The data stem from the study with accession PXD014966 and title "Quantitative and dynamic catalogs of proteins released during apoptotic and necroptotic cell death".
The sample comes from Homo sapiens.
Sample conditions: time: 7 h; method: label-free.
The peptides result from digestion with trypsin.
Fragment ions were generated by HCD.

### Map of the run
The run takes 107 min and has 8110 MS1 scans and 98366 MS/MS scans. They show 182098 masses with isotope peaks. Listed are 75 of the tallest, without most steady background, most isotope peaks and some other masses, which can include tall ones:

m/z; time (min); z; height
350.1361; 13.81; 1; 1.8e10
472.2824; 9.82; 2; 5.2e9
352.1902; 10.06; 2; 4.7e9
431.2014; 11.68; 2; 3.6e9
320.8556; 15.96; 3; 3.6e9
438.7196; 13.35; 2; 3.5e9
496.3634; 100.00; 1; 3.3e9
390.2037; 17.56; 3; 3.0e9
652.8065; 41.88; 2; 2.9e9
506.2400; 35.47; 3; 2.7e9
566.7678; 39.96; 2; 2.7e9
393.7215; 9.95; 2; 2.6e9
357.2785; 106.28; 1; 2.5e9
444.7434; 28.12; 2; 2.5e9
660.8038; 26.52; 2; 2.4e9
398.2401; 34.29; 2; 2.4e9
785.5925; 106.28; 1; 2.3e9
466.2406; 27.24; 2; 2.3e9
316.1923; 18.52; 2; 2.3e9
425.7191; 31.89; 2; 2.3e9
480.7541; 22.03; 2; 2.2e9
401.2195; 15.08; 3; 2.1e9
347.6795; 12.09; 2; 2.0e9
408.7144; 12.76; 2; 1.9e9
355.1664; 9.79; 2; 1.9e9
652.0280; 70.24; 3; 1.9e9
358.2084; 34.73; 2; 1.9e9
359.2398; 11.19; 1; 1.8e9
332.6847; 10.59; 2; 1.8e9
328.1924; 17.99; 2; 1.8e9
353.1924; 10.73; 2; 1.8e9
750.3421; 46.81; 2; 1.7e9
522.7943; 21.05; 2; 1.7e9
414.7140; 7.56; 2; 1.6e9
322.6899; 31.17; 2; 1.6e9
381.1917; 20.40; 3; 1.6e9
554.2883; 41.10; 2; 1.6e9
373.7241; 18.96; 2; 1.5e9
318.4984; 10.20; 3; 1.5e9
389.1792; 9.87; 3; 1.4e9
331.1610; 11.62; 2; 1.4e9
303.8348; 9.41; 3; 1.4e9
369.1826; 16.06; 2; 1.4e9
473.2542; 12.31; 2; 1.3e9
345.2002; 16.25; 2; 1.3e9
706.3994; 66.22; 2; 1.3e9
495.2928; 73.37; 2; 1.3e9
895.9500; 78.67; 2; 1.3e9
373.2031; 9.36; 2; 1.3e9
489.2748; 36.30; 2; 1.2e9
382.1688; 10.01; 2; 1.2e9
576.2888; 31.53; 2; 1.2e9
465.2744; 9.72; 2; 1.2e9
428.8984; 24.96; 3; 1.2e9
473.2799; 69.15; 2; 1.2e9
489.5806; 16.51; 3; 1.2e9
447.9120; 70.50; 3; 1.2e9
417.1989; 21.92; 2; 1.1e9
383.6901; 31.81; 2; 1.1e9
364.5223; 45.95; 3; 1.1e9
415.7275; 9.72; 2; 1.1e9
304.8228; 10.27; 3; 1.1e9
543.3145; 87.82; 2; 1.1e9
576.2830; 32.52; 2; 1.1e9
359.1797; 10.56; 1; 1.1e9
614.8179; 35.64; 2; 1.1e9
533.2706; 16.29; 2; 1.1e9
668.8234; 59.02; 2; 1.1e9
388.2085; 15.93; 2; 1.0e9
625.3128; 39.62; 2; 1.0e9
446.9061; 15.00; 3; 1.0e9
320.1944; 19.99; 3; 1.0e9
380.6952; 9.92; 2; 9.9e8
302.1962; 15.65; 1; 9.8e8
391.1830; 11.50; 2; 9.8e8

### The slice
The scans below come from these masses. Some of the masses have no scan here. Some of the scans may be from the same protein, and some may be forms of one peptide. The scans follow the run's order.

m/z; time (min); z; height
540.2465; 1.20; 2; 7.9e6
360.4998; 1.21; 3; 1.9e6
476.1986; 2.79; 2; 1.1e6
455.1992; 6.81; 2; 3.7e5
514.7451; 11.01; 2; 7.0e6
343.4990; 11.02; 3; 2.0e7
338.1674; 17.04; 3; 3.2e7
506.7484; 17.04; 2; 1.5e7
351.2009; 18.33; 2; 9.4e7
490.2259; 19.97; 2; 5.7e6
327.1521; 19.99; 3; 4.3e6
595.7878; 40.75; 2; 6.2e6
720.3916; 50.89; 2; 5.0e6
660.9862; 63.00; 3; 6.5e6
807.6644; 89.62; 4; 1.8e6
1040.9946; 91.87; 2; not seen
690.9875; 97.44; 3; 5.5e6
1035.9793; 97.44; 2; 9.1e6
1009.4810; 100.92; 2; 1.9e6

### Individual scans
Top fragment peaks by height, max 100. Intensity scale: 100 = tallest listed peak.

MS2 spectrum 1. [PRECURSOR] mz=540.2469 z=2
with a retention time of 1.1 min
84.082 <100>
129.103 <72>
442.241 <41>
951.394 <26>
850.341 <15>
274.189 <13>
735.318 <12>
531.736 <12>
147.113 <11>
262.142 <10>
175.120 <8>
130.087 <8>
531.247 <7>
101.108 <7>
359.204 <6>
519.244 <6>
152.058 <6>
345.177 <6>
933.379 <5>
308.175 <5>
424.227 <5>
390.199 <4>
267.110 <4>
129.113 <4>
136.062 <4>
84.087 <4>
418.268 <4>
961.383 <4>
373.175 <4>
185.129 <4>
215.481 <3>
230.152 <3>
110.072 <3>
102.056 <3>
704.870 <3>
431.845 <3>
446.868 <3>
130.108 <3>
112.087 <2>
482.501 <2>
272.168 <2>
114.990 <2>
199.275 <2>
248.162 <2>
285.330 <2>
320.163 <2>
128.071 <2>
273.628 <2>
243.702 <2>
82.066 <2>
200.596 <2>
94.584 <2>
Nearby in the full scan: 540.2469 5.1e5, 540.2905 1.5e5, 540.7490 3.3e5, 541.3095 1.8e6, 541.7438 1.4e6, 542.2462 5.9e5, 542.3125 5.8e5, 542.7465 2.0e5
Likeliest peptide: KTDSEEQDK
Estimated confidence: confident, 99%
Source protein: DNA polymerase epsilon subunit 3 (POLE3, Q9NRF9)
Assigned peaks: Imm-K-17 84.082 | y1-18 129.103 | y8 951.394 | y7 850.341 | y6 735.318 | precursor-17^2+ 531.736 | y1 147.113 | y2 262.142 | y1-17 130.087 | precursor-18^2+ 531.247 | a1 101.108 | y4 519.244 | b3 345.177 | b8 933.379 | y3 390.199 | y3-17 373.175 | b2 230.152 | Imm-E 102.056 | y1-18 M+1 130.108

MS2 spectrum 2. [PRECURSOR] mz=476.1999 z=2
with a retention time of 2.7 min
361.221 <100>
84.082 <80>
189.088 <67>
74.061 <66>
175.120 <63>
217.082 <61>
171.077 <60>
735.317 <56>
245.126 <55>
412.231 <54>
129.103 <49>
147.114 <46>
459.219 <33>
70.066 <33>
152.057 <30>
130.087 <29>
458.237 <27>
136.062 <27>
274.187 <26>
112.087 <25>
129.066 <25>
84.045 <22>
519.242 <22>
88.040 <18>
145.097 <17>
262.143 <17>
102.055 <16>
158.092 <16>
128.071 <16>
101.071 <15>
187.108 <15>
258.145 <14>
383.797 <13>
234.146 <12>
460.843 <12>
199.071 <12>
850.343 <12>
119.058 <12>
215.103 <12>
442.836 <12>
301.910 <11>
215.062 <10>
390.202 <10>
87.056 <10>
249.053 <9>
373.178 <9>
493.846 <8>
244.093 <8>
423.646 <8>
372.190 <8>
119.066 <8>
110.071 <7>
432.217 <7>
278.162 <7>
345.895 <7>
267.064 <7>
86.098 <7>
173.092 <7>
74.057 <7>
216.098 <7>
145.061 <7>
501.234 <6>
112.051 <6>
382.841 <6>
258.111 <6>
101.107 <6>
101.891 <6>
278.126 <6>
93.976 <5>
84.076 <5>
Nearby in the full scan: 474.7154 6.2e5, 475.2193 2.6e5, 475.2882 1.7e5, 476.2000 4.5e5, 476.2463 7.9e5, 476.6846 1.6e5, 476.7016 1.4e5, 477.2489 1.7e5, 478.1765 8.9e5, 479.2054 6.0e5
Compared with scan 1, the neutral mass is about 128.09 Da lighter. The peaks in common include scan 1's y1, y2, y3, y4, y6 and y7. Moved by the same mass: scan 1's b3 to 217.082 (b2 here).
Likeliest peptide: TDSEEQDK
Estimated confidence: confident, 99%
Source protein: DNA polymerase epsilon subunit 3 (POLE3, Q9NRF9)
Assigned peaks: Imm-K-17 84.082 | a2 189.088 | a1 74.061 | b2 217.082 | y6 735.317 | y1-18 129.103 | y1 147.114 | y1-17 130.087 | Imm-E-18 84.045 | y4 519.242 | Imm-D 88.040 | y2 262.143 | Imm-E 102.055 | Imm-Q 101.071 | b2-18 199.071 | y7 850.343 | y3 390.202 | y3-17 373.178 | y3-18 372.190 | y4-18 501.234 | Imm-K 101.107

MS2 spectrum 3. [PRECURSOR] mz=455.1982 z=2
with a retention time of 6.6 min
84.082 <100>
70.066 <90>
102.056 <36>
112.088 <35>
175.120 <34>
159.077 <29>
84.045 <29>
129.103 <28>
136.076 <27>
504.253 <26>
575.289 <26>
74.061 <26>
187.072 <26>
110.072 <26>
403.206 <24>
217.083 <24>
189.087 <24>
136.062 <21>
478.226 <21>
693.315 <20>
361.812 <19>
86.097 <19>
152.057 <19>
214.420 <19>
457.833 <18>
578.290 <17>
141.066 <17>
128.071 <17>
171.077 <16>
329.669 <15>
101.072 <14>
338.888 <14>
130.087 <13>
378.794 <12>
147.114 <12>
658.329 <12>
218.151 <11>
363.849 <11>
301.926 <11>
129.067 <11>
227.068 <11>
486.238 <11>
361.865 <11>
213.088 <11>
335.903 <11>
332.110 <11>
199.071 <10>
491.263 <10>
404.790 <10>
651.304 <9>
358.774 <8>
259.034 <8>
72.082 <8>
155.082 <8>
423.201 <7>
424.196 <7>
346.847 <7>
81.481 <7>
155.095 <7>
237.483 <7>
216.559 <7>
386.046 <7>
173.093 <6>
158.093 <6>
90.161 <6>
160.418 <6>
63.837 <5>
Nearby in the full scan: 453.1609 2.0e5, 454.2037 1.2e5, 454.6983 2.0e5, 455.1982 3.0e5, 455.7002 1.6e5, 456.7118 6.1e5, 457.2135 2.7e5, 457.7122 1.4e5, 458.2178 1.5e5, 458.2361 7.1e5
Likeliest peptide: TDDSTSGAR
Estimated confidence: confident, 98%
Source protein: Zinc finger CCCH domain-containing protein 11A (ZC3H11A, O75152) (or a close relative)
Assigned peaks: Imm-R-17 112.088 | y1 175.120 | a1 74.061 | b2 217.083 | a2 189.087 | y7 693.315 | y6 578.290 | b3 332.110 | b2-18 199.071 | y5 491.263 | y1-17 158.093

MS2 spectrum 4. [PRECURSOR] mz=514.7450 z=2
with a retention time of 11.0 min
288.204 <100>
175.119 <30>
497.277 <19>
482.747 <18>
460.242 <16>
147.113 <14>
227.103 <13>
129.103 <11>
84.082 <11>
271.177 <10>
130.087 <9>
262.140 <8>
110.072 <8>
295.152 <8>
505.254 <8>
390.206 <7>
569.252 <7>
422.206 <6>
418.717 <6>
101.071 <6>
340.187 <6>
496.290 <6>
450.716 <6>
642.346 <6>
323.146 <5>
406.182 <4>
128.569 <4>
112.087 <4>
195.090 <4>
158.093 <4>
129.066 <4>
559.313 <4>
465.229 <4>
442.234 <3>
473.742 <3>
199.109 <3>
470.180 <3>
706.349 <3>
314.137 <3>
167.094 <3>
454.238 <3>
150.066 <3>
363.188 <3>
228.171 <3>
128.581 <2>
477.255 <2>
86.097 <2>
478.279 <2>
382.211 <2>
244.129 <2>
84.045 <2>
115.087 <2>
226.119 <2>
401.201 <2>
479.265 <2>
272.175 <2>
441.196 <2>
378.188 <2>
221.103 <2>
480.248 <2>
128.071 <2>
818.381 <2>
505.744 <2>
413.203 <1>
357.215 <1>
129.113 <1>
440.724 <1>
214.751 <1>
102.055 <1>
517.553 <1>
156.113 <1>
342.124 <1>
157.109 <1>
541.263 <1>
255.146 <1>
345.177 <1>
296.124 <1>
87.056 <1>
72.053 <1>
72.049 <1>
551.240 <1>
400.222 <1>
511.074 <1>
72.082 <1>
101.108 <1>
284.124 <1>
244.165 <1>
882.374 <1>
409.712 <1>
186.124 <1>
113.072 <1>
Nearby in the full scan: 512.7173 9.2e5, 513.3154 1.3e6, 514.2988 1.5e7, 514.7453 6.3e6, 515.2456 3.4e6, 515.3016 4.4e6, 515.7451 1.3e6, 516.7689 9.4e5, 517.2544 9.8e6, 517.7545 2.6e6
Likeliest peptide: GAGHM[+15.9949]VPTDK
Estimated confidence: confident, 99%
Source protein: Lysosomal protective protein (CTSA, P10619)
Assigned peaks: precursor-64^2+ 482.747 | y4 460.242 | y1 147.113 | y1-18 129.103 | Imm-K-17 84.082 | y1-17 130.087 | y2 262.140 | Imm-H 110.072 | a4 295.152 | b6-64 505.254 | y7-64^2+ 390.206 | b6 569.252 | y7^2+ 422.206 | y8-64^2+ 418.717 | a2 101.071 | y8^2+ 450.716 | y6-64 642.346 | b4 323.146 | b5-64 406.182 | a3 158.093 | b2 129.066 | y5 559.313 | y4-18 442.234 | b5 470.180 | y6 706.349 | int. PTD 314.137 | y3 363.188 | y2-18 244.129 | int. GHM[+15.9949]V 441.196 | b9-64 818.381 | precursor-18^2+ 505.744 | y7-18^2+ 413.203 | int. GHM[+15.9949] 342.124 | y3-18 345.177 | int. PTD-18 296.124 | b6-18 551.240 | Imm-V 72.082 | Imm-K 101.108 | b9 882.374

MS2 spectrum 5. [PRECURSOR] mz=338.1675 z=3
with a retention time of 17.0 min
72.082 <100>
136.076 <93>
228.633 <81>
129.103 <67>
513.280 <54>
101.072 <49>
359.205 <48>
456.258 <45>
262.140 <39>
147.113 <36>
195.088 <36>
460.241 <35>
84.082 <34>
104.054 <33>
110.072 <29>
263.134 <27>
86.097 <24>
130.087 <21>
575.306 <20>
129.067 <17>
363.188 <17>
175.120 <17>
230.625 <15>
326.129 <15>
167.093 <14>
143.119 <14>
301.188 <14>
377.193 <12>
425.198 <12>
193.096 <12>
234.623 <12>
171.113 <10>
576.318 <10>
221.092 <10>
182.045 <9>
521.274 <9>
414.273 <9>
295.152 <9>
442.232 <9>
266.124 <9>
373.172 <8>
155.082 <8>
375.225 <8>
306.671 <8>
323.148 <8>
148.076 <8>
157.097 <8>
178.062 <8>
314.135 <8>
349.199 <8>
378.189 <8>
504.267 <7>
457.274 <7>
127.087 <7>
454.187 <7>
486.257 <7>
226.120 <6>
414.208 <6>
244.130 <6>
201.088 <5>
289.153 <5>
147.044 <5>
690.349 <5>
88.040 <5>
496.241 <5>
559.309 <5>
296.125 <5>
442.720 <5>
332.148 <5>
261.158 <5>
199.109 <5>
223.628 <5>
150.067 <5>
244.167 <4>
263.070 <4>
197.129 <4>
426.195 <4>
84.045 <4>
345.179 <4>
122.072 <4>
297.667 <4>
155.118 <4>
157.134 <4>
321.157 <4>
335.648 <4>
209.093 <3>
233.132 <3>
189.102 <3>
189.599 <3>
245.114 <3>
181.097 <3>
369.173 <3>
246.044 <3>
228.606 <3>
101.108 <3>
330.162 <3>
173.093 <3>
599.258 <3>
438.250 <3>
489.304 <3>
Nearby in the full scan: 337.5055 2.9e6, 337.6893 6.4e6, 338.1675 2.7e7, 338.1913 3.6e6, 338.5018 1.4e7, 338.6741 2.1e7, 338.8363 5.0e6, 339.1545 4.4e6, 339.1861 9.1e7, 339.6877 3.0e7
Compared with scan 4, this peptide measures about 15.99 Da lighter. Shared peaks include scan 4's b2, b4, y1, y2, y3, y4 and y5. Shifted by that mass, divided by the ion's charge: scan 4's b5 to 454.187, y6 to 690.349, y7^2+ to 414.208, y8^2+ to 442.720.
Likeliest peptide: GAGHMVPTDK
Estimated confidence: confident, 99%
Source protein: Lysosomal protective protein (CTSA, P10619)
Assigned peaks: Imm-V 72.082 | y1-18 129.103 | a2 101.072 | y2 262.140 | y1 147.113 | y4 460.241 | Imm-K-17 84.082 | Imm-M 104.054 | Imm-H 110.072 | y1-17 130.087 | b2 129.067 | y3 363.188 | y4^2+ 230.625 | int. GHM 326.129 | int. GHMV 425.198 | a4 295.152 | y4-18 442.232 | int. AGH 266.124 | b4 323.148 | int. PTD 314.135 | b5 454.187 | y7^2+ 414.208 | y2-18 244.130 | y6 690.349 | Imm-D 88.040 | y5 559.309 | int. PTD-18 296.125 | y8^2+ 442.720 | a5 426.195 | y3-18 345.179 | y2-17 245.114 | Imm-K 101.108 | y3-18^2+ 173.093

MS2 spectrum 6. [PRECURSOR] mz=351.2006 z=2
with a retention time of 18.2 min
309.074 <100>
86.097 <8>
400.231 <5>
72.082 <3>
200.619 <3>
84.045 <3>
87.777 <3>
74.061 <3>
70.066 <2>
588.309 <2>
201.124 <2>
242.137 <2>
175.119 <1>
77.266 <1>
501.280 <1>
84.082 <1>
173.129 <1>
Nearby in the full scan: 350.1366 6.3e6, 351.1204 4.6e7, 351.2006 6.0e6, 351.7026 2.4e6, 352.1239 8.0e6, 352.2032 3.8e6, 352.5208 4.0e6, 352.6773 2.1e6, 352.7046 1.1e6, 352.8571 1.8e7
Likeliest peptide: LSTPGAR
Estimated confidence: confident, 99%
Source protein: DNA replication licensing factor MCM6 (MCM6, Q14566)
Assigned peaks: Imm-L/I 86.097 | y4 400.231 | y4^2+ 200.619 | Imm-T 74.061 | Imm-P 70.066 | y6 588.309 | b2 201.124 | y5-18^2+ 242.137 | y1 175.119 | y5 501.280 | a2 173.129

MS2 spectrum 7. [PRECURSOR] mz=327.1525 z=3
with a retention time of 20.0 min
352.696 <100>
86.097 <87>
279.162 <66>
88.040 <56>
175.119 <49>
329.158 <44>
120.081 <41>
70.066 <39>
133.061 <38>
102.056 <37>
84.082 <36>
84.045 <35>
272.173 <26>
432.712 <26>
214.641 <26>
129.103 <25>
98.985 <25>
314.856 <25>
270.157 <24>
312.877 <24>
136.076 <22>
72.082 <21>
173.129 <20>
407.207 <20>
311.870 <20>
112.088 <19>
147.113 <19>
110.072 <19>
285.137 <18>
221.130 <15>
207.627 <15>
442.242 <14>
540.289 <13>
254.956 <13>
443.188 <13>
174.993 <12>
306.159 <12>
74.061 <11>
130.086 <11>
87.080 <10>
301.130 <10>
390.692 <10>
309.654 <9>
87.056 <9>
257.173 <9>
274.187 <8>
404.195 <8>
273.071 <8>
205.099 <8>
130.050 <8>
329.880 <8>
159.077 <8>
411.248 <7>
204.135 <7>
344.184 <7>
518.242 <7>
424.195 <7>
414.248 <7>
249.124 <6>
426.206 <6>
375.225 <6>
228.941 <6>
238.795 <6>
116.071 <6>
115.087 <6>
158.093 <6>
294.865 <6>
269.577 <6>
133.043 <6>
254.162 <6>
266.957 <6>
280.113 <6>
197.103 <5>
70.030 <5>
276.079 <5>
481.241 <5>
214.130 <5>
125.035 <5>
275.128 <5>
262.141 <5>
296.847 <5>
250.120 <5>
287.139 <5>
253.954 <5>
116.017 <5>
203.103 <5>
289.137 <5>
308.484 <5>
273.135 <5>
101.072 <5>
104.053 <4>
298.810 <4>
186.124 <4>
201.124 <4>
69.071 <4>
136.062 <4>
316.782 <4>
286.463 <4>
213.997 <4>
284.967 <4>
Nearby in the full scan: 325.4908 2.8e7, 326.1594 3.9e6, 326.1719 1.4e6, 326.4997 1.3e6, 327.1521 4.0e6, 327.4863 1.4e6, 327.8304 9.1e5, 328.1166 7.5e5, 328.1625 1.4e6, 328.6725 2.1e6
Likeliest peptide: DC[+57.0215]FERPR
Estimated confidence: confident, 99%
Source protein: Pre-mRNA-splicing factor SLU7 (SLU7, O95391)
Assigned peaks: y5^2+ 352.696 | y4^2+ 279.162 | a1 88.040 | y1 175.119 | Imm-F 120.081 | Imm-P 70.066 | Imm-E 102.056 | Imm-E-18 84.045 | y2 272.173 | y6^2+ 432.712 | y3^2+ 214.641 | y4-18^2+ 270.157 | Imm-R-17 112.088 | y4-17 540.289 | y3-17 411.248 | y5-17^2+ 344.184 | y6-17^2+ 424.195 | y1-17 158.093 | Imm-C(cam) 133.043 | y2-18 254.162

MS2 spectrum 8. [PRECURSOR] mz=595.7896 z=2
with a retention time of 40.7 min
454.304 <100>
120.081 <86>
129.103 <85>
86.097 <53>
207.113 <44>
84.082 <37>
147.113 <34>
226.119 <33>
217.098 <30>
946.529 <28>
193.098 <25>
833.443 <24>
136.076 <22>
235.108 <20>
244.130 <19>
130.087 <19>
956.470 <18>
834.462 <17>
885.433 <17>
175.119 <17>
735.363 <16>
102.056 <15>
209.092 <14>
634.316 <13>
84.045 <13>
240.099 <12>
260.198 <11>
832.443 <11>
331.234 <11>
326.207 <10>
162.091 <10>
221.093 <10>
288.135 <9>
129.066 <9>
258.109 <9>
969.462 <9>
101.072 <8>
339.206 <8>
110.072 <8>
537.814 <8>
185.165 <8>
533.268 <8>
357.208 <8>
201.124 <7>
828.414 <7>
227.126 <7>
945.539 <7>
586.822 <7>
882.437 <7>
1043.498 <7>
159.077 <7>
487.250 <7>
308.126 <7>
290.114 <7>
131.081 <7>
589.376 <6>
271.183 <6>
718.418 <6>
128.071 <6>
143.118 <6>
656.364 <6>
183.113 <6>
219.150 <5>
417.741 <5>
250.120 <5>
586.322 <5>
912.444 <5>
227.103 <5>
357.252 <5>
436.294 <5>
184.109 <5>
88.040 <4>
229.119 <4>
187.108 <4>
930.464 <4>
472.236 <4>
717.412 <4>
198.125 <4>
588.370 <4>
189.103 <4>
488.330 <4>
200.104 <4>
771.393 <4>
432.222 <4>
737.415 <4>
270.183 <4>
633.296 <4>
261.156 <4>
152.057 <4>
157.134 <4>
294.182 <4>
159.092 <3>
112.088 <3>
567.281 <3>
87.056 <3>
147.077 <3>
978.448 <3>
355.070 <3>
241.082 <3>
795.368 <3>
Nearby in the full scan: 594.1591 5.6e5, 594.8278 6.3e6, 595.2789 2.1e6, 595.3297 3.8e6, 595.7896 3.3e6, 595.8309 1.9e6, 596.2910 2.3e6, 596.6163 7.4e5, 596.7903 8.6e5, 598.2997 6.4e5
Likeliest peptide: FSAGGDSDPPLK
Estimated confidence: confident, 99%
Source protein: Zinc finger CCCH domain-containing protein 11A (ZC3H11A, O75152)
Assigned peaks: y4 454.304 | Imm-F 120.081 | y1-18 129.103 | Imm-L/I 86.097 | a2 207.113 | Imm-K-17 84.082 | y1 147.113 | b2-18 217.098 | b2 235.108 | y1-17 130.087 | y10 956.470 | y9 885.433 | y2 260.198 | b3-18 288.135 | y8 828.414 | y11 1043.498 | y6 656.364 | y3 357.252 | y4-18 436.294 | Imm-D 88.040 | y7 771.393
Apparently also in the isolation window: DKLDETGVALK [z=2] - b2 244.130 | y3 331.234 | y6 588.370 | y7 717.412 | y8 832.443

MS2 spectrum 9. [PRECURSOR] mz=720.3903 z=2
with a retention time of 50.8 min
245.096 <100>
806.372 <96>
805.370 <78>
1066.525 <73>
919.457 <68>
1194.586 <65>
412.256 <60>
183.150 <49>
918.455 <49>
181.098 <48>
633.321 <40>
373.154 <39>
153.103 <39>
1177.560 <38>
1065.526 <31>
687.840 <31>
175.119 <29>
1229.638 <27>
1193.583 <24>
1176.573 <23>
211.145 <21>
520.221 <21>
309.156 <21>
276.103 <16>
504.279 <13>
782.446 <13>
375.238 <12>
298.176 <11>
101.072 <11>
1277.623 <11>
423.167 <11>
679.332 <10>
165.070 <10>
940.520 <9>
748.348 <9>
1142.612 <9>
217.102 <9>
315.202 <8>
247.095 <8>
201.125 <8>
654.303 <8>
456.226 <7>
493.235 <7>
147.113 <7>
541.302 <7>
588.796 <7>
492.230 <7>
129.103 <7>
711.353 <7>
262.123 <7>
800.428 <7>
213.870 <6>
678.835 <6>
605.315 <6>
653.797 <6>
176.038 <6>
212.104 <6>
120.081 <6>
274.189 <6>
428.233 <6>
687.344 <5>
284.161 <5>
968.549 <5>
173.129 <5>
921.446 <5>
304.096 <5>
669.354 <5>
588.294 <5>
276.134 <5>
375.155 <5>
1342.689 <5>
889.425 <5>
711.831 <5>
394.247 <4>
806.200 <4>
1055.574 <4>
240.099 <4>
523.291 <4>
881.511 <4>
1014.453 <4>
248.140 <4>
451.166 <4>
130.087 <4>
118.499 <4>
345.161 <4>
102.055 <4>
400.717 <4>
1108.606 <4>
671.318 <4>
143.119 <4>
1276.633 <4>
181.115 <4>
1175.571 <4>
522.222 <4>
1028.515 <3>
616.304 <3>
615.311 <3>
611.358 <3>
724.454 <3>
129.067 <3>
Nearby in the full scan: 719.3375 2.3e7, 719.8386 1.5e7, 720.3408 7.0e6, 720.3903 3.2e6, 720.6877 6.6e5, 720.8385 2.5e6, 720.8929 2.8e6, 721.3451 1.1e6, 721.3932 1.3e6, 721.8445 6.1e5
Likeliest peptide: PLSSSSVLQEPPAK
Estimated confidence: confident, 98%
Source protein: Zinc finger CCCH domain-containing protein 11A (ZC3H11A, O75152) (or a close relative)
Assigned peaks: y4 412.256 | a2 183.150 | y12 1229.638 | b2 211.145 | y7 782.446 | b3 298.176 | Imm-Q 101.072 | y11 1142.612 | y3 315.202 | y2-17 201.125 | y1 147.113 | y5 541.302 | y1-18 129.103 | y9 968.549 | y6 669.354 | y4-18 394.247 | y10 1055.574 | y5-18 523.291 | y8 881.511 | y1-17 130.087 | Imm-E 102.055 | b13-17 1276.633 | b10 1028.515 | y12^2+ 615.311

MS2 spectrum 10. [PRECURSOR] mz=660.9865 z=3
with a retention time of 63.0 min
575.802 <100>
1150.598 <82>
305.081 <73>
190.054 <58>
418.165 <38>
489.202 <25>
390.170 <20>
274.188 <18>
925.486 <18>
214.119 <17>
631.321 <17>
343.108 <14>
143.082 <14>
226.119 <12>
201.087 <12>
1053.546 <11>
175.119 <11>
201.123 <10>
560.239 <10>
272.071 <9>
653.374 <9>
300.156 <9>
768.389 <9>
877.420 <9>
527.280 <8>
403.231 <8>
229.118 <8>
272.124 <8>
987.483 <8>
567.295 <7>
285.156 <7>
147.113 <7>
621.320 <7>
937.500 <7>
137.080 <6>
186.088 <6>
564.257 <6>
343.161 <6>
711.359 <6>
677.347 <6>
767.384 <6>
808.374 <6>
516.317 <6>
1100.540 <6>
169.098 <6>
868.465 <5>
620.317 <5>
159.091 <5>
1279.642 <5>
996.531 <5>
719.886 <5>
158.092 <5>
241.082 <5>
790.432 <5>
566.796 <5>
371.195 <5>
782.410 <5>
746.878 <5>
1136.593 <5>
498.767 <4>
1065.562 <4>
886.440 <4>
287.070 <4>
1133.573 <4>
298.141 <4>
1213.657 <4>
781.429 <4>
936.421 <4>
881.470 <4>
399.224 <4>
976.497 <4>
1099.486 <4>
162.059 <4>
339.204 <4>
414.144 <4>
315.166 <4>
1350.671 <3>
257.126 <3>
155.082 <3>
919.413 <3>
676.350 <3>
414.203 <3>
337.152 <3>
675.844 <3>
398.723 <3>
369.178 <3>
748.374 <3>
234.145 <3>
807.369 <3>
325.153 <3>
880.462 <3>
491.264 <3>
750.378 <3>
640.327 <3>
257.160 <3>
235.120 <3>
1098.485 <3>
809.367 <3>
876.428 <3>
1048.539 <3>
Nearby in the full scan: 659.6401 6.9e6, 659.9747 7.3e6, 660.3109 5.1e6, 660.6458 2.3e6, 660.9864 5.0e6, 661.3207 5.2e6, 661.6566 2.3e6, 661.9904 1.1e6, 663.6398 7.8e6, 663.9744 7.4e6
Likeliest peptide: [+42.0106]-M[+15.9949]DLAAAAEPGAGSQHLEVR
Estimated confidence: confident, 99%
Source protein: DNA replication licensing factor MCM6 (MCM6, Q14566)
Assigned peaks: y11^2+ 575.802 | y11 1150.598 | b2 305.081 | b1 190.054 | b3 418.165 | b4 489.202 | a3 390.170 | y2 274.188 | y8 925.486 | int. AAA 214.119 | y12-18^2+ 631.321 | int. AA 143.082 | int. PGA 226.119 | int. AE 201.087 | y10 1053.546 | y1 175.119 | int. DL-28 201.123 | b5 560.239 | y5 653.374 | int. DLA 300.156 | y10^2+ 527.280 | y3 403.231 | int. DL 229.118 | int. AAE 272.124 | y11-17^2+ 567.295 | int. AAAA 285.156 | int. AAAE 343.161 | y14^2+ 711.359 | y4 516.317 | y7 868.465 | y12 1279.642 | y9 996.531 | y1-17 158.092 | b2-64 241.082 | y11-18^2+ 566.796 | int. DLAA 371.195 | y15^2+ 746.878 | y9^2+ 498.767 | b2-18 287.070 | y11-17 1133.573 | int. AEP 298.141 | y6 781.429 | a1 162.059 | y13 1350.671 | int. PG 155.082 | y13^2+ M+1 676.350 | y13^2+ 675.844 | int. AAEP 369.178 | y12^2+ 640.327 | y2-17 257.160
Apparently also in the isolation window: NAAQFLLSTNDK [z=2] - y1 147.113 | b2 186.088 | b3 257.126 | y6 677.347 | y7 790.432 | y8 937.500 | y9 1065.562 | y10 1136.593

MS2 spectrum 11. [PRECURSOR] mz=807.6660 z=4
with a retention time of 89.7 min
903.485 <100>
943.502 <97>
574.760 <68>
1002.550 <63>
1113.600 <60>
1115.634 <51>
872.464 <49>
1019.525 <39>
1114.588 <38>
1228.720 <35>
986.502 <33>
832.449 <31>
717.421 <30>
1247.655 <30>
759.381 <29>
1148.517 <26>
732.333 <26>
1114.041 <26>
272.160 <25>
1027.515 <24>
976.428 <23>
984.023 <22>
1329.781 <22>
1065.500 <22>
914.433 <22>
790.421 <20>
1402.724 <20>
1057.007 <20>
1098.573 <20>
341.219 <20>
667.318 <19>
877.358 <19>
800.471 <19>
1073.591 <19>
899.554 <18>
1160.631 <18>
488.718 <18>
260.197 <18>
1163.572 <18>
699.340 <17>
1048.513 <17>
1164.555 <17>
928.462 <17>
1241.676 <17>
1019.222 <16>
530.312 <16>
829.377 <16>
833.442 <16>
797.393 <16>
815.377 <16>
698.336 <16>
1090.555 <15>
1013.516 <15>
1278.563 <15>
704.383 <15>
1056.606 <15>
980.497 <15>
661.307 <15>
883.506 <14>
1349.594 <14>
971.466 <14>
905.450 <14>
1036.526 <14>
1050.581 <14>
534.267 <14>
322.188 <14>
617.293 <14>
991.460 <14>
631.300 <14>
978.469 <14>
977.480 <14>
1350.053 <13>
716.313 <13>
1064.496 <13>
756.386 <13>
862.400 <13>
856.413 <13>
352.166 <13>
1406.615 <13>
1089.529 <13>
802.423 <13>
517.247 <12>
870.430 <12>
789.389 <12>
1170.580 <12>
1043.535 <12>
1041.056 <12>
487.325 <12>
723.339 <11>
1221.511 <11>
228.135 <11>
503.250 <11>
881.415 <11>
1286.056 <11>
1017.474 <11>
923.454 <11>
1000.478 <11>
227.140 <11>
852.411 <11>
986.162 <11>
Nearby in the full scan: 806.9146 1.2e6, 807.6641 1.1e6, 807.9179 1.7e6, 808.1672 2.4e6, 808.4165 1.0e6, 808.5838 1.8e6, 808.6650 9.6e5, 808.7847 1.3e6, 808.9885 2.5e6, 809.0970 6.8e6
Likeliest peptide: TAVID[-18.0106]HHNYDISDLGQHTLIVADTENLLK
Estimated confidence: leaning, 80%
Not ruled out: something else - doubtful, 20%
Source protein: Dolichyl-diphosphooligosaccharide--protein glycosyltransferase 48 kDa subunit (DDOST, P39656), if the peptide is right
Assigned peaks: y8 903.485 | b10^2+ 574.760 | y9 1002.550 | y10 1115.634 | y11 1228.720 | y26^3+ M+1 986.502 | y7 832.449 | y6 717.421 | b10 1148.517 | b13^2+ 732.333 | b3 272.160 | y18^2+ 984.023 | y12 1329.781 | b25^3+ 914.433 | b19^2+ 1057.007 | int. NLL 341.219 | b18^3+ 667.318 | y2 260.197 | b19-17^2+ 1048.513 | b18-18^2+ 991.460 | b11^2+ 631.300 | b7 756.386 | b9^2+ 517.247 | b8 870.430 | y4 487.325 | b13-18^2+ 723.339 | b16^2+ 881.415 | b18^2+ 1000.478 | b8-18 852.411 | y26^3+ 986.162

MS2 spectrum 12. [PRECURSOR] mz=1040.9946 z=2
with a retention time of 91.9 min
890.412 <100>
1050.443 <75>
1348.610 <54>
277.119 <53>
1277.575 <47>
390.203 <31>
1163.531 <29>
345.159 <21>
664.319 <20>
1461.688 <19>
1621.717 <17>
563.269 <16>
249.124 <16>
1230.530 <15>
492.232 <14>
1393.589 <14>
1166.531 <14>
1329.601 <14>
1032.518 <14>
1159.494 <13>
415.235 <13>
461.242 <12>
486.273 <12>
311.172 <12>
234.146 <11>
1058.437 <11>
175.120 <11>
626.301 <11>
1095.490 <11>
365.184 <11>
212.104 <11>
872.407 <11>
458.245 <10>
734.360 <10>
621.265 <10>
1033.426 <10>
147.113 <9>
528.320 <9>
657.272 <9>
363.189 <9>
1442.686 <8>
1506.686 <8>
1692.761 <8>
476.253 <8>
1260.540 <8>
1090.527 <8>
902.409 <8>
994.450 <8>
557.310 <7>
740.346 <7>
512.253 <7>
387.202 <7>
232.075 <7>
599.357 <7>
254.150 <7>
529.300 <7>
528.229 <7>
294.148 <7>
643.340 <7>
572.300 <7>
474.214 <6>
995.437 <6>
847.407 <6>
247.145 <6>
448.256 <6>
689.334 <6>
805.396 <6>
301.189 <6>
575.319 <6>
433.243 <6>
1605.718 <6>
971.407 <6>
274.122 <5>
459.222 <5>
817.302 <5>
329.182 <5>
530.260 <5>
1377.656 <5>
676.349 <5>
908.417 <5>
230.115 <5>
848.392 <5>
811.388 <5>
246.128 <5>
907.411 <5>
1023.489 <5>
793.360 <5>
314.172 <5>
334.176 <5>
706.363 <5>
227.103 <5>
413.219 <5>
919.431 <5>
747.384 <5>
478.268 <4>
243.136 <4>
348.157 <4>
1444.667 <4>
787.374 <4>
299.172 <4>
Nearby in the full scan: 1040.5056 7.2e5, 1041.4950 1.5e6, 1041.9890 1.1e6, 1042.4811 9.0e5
Likeliest peptide: AASVFVLYATSC[+57.0215]ANNFAM[+15.9949]K
Estimated confidence: confident, 99%
Source protein: DNA polymerase epsilon subunit 3 (POLE3, Q9NRF9)
Assigned peaks: y2-17 277.119 | y11 1230.530 | y12 1393.589 | y11-64 1166.531 | y12-64 1329.601 | y10 1159.494 | b4-18 311.172 | y9 1058.437 | y5 626.301 | y10-64 1095.490 | y3 365.184 | b3-18 212.104 | b5-18 458.245 | y1 147.113 | y13 1506.686 | b5 476.253 | b6-18 557.310 | y6 740.346 | y4 512.253 | y2 294.148 | a5 448.256 | a4 301.189 | b6 575.319 | int. SVFV 433.243 | y14 1605.718 | y8 971.407 | b4 329.182 | y8-64 M+1 908.417 | b3 230.115 | y7 811.388 | y8-64 907.411 | int. SVF 334.176 | y7-64 747.384 | y3-17 348.157

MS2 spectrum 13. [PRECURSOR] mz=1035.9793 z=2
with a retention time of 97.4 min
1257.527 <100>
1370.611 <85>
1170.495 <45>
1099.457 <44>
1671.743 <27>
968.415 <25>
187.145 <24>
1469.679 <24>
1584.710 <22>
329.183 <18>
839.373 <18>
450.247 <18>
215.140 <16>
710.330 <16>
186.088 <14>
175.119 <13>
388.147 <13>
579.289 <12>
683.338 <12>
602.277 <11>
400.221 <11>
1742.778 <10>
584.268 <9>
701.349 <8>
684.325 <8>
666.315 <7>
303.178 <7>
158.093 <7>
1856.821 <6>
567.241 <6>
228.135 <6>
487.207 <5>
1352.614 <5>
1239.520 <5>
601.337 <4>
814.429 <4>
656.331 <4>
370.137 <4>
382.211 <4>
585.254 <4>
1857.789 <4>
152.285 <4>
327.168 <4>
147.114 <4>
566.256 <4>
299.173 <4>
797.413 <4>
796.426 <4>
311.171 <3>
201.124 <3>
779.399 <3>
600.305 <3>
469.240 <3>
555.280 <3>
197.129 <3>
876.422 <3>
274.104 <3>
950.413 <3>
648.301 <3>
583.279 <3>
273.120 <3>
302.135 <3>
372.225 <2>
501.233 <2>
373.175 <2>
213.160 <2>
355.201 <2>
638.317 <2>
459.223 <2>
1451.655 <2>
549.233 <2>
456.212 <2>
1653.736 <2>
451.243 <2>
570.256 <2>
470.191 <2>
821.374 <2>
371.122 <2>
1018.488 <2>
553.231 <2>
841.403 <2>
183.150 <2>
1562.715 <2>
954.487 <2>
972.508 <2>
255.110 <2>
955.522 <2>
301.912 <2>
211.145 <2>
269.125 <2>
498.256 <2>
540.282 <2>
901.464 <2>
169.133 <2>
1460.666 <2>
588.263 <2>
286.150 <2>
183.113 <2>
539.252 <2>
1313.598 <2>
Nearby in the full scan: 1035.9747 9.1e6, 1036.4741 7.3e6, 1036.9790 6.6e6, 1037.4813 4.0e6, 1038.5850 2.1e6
Likeliest peptide: TLNASDVLSAMEEMEFQR
Estimated confidence: confident, 99%
Source protein: DNA polymerase epsilon subunit 3 (POLE3, Q9NRF9)
Assigned peaks: y10 1257.527 | y11 1370.611 | y9 1170.495 | y8 1099.457 | y14 1671.743 | y7 968.415 | a2 187.145 | y12 1469.679 | y13 1584.710 | b3 329.183 | y6 839.373 | y3 450.247 | b2 215.140 | y5 710.330 | int. NA 186.088 | y1 175.119 | int. NASD 388.147 | y4 579.289 | b7-18 683.338 | b6 602.277 | b4 400.221 | y15 1742.778 | b6-18 584.268 | b7 701.349 | b7-17 684.325 | y2 303.178 | y1-17 158.093 | y16 1856.821 | int. LN 228.135 | y10-18 1239.520 | b8 814.429 | b4-18 382.211 | b6-17 585.254 | int. LNA 299.173 | b8-17 797.413 | b8-18 796.426 | b3-18 311.171 | int. LS 201.124 | b5-18 469.240 | b2-18 197.129 | int. ASD 274.104 | y7-18 950.413 | int. NAS 273.120 | int. SDV 302.135 | a4 372.225 | int. ASDV 373.175 | int. VL 213.160 | y14-18 1653.736 | b10-18 954.487 | b10 972.508 | int. NAS-18 255.110 | b9 901.464 | y2-17 286.150 | int. LS-18 183.113

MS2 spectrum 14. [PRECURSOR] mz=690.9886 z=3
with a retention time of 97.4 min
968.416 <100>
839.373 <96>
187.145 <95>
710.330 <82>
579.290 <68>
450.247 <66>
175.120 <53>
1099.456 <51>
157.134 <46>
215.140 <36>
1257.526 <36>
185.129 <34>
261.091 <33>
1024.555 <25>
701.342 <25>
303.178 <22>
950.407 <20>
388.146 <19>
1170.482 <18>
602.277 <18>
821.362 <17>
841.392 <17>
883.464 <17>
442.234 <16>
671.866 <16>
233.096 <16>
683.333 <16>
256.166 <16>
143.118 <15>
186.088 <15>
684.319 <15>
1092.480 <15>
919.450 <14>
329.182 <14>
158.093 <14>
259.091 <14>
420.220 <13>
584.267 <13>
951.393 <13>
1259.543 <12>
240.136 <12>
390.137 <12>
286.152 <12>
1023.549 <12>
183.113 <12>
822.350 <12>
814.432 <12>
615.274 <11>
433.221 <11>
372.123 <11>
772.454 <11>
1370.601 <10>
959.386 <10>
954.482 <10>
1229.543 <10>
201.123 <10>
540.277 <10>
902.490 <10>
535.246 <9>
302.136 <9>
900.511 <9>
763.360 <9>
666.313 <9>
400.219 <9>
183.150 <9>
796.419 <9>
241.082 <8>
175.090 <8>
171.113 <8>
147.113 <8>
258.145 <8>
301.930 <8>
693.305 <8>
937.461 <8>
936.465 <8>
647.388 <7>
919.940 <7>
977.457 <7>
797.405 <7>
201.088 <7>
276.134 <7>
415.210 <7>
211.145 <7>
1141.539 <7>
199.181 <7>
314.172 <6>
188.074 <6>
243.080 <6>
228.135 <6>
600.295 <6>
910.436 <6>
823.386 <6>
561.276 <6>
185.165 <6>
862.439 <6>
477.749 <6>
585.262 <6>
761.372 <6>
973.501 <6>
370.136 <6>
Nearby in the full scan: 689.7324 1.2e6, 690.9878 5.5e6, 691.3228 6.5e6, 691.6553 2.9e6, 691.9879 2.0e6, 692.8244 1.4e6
Same neutral mass as scan 13, in a different charge state and at about the same time. Recurring here: that scan's y3, y4, y5, y6, y7, y8, y10 and y11.
Likeliest peptide: TLNASDVLSAMEEMEFQR
Estimated confidence: confident, 99%
Source protein: DNA polymerase epsilon subunit 3 (POLE3, Q9NRF9)
Assigned peaks: y7 968.416 | y6 839.373 | a2 187.145 | y5 710.330 | y4 579.290 | y3 450.247 | y1 175.120 | y8 1099.456 | b2 215.140 | y10 1257.526 | int. ME 261.091 | b7 701.342 | y2 303.178 | y7-18 950.407 | int. NASD 388.146 | b6 602.277 | y6-18 821.362 | int. ME-28 233.096 | b7-18 683.333 | int. NA 186.088 | b7-17 684.319 | b3 329.182 | y1-17 158.093 | int. EE 259.091 | b6-18 584.267 | y7-17 951.393 | y2-17 286.152 | int. LS-18 183.113 | y6-17 822.350 | b8 814.432 | y3-17 433.221 | y11 1370.601 | b10-18 954.482 | int. LS 201.123 | int. SDV 302.136 | b4 400.219 | b8-18 796.419 | int. EE-18 241.082 | y5-17 693.305 | b8-17 797.405 | int. FQ 276.134 | int. ME-18 243.080 | int. LN 228.135 | y4-18 561.276

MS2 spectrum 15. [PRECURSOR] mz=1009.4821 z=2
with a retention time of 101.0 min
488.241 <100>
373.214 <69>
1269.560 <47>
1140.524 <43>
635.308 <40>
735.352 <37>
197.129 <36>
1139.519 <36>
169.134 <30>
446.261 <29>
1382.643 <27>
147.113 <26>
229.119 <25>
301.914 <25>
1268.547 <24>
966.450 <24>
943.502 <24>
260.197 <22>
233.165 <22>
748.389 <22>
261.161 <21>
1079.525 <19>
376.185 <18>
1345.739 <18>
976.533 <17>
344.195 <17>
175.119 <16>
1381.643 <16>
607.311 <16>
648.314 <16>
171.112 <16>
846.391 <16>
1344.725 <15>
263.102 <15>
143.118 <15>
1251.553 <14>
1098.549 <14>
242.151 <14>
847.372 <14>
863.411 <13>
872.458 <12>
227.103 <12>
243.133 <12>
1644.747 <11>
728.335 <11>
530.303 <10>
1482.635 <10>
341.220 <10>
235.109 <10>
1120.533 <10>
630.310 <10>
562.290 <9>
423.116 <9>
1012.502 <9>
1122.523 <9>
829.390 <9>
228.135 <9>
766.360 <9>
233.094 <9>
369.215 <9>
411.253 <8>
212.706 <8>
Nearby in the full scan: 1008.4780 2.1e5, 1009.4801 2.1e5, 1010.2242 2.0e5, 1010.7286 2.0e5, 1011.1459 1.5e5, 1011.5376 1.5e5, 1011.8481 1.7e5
Likeliest peptide: unassigned

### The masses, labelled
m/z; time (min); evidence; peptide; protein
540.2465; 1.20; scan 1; KTDSEEQDK; POLE3
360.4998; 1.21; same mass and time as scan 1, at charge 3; KTDSEEQDK; POLE3
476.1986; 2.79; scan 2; TDSEEQDK; POLE3
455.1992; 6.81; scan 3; TDDSTSGAR; ZC3H11A (or a close relative)
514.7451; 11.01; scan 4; GAGHM[+15.9949]VPTDK; CTSA
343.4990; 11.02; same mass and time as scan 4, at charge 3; GAGHM[+15.9949]VPTDK; CTSA
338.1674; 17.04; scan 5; GAGHMVPTDK; CTSA
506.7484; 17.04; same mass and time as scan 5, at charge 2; GAGHMVPTDK; CTSA
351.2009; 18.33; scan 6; LSTPGAR; MCM6
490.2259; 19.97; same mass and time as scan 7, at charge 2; DC[+57.0215]FERPR; SLU7
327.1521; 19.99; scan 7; DC[+57.0215]FERPR; SLU7
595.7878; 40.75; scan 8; FSAGGDSDPPLK; ZC3H11A
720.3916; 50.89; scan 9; PLSSSSVLQEPPAK; ZC3H11A (or a close relative)
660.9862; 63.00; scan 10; [+42.0106]-M[+15.9949]DLAAAAEPGAGSQHLEVR; MCM6
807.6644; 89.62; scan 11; TAVID[-18.0106]HHNYDISDLGQHTLIVADTENLLK (uncertain); DDOST, if the peptide is right
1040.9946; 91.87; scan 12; AASVFVLYATSC[+57.0215]ANNFAM[+15.9949]K; POLE3
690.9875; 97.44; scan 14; TLNASDVLSAMEEMEFQR; POLE3
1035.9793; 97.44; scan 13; TLNASDVLSAMEEMEFQR; POLE3
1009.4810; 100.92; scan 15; unknown; -

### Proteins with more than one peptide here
- Scans 1, 2, 12, 13 and 14: 4 peptides of DNA polymerase epsilon subunit 3 (POLE3, Q9NRF9). These scans cover residues 40-58, 63-80 and 113-121 of its 147 residues.
- Scans 3, 8 and 9: 3 peptides of Zinc finger CCCH domain-containing protein 11A (ZC3H11A, O75152). These scans cover residues 289-300, 388-396 and 685-698 of its 810 residues. 2 of the peptides could also come from a close relative.
- Scans 6 and 10: 2 peptides of DNA replication licensing factor MCM6 (MCM6, Q14566). These scans cover residues 1-19 and 257-263 of its 821 residues.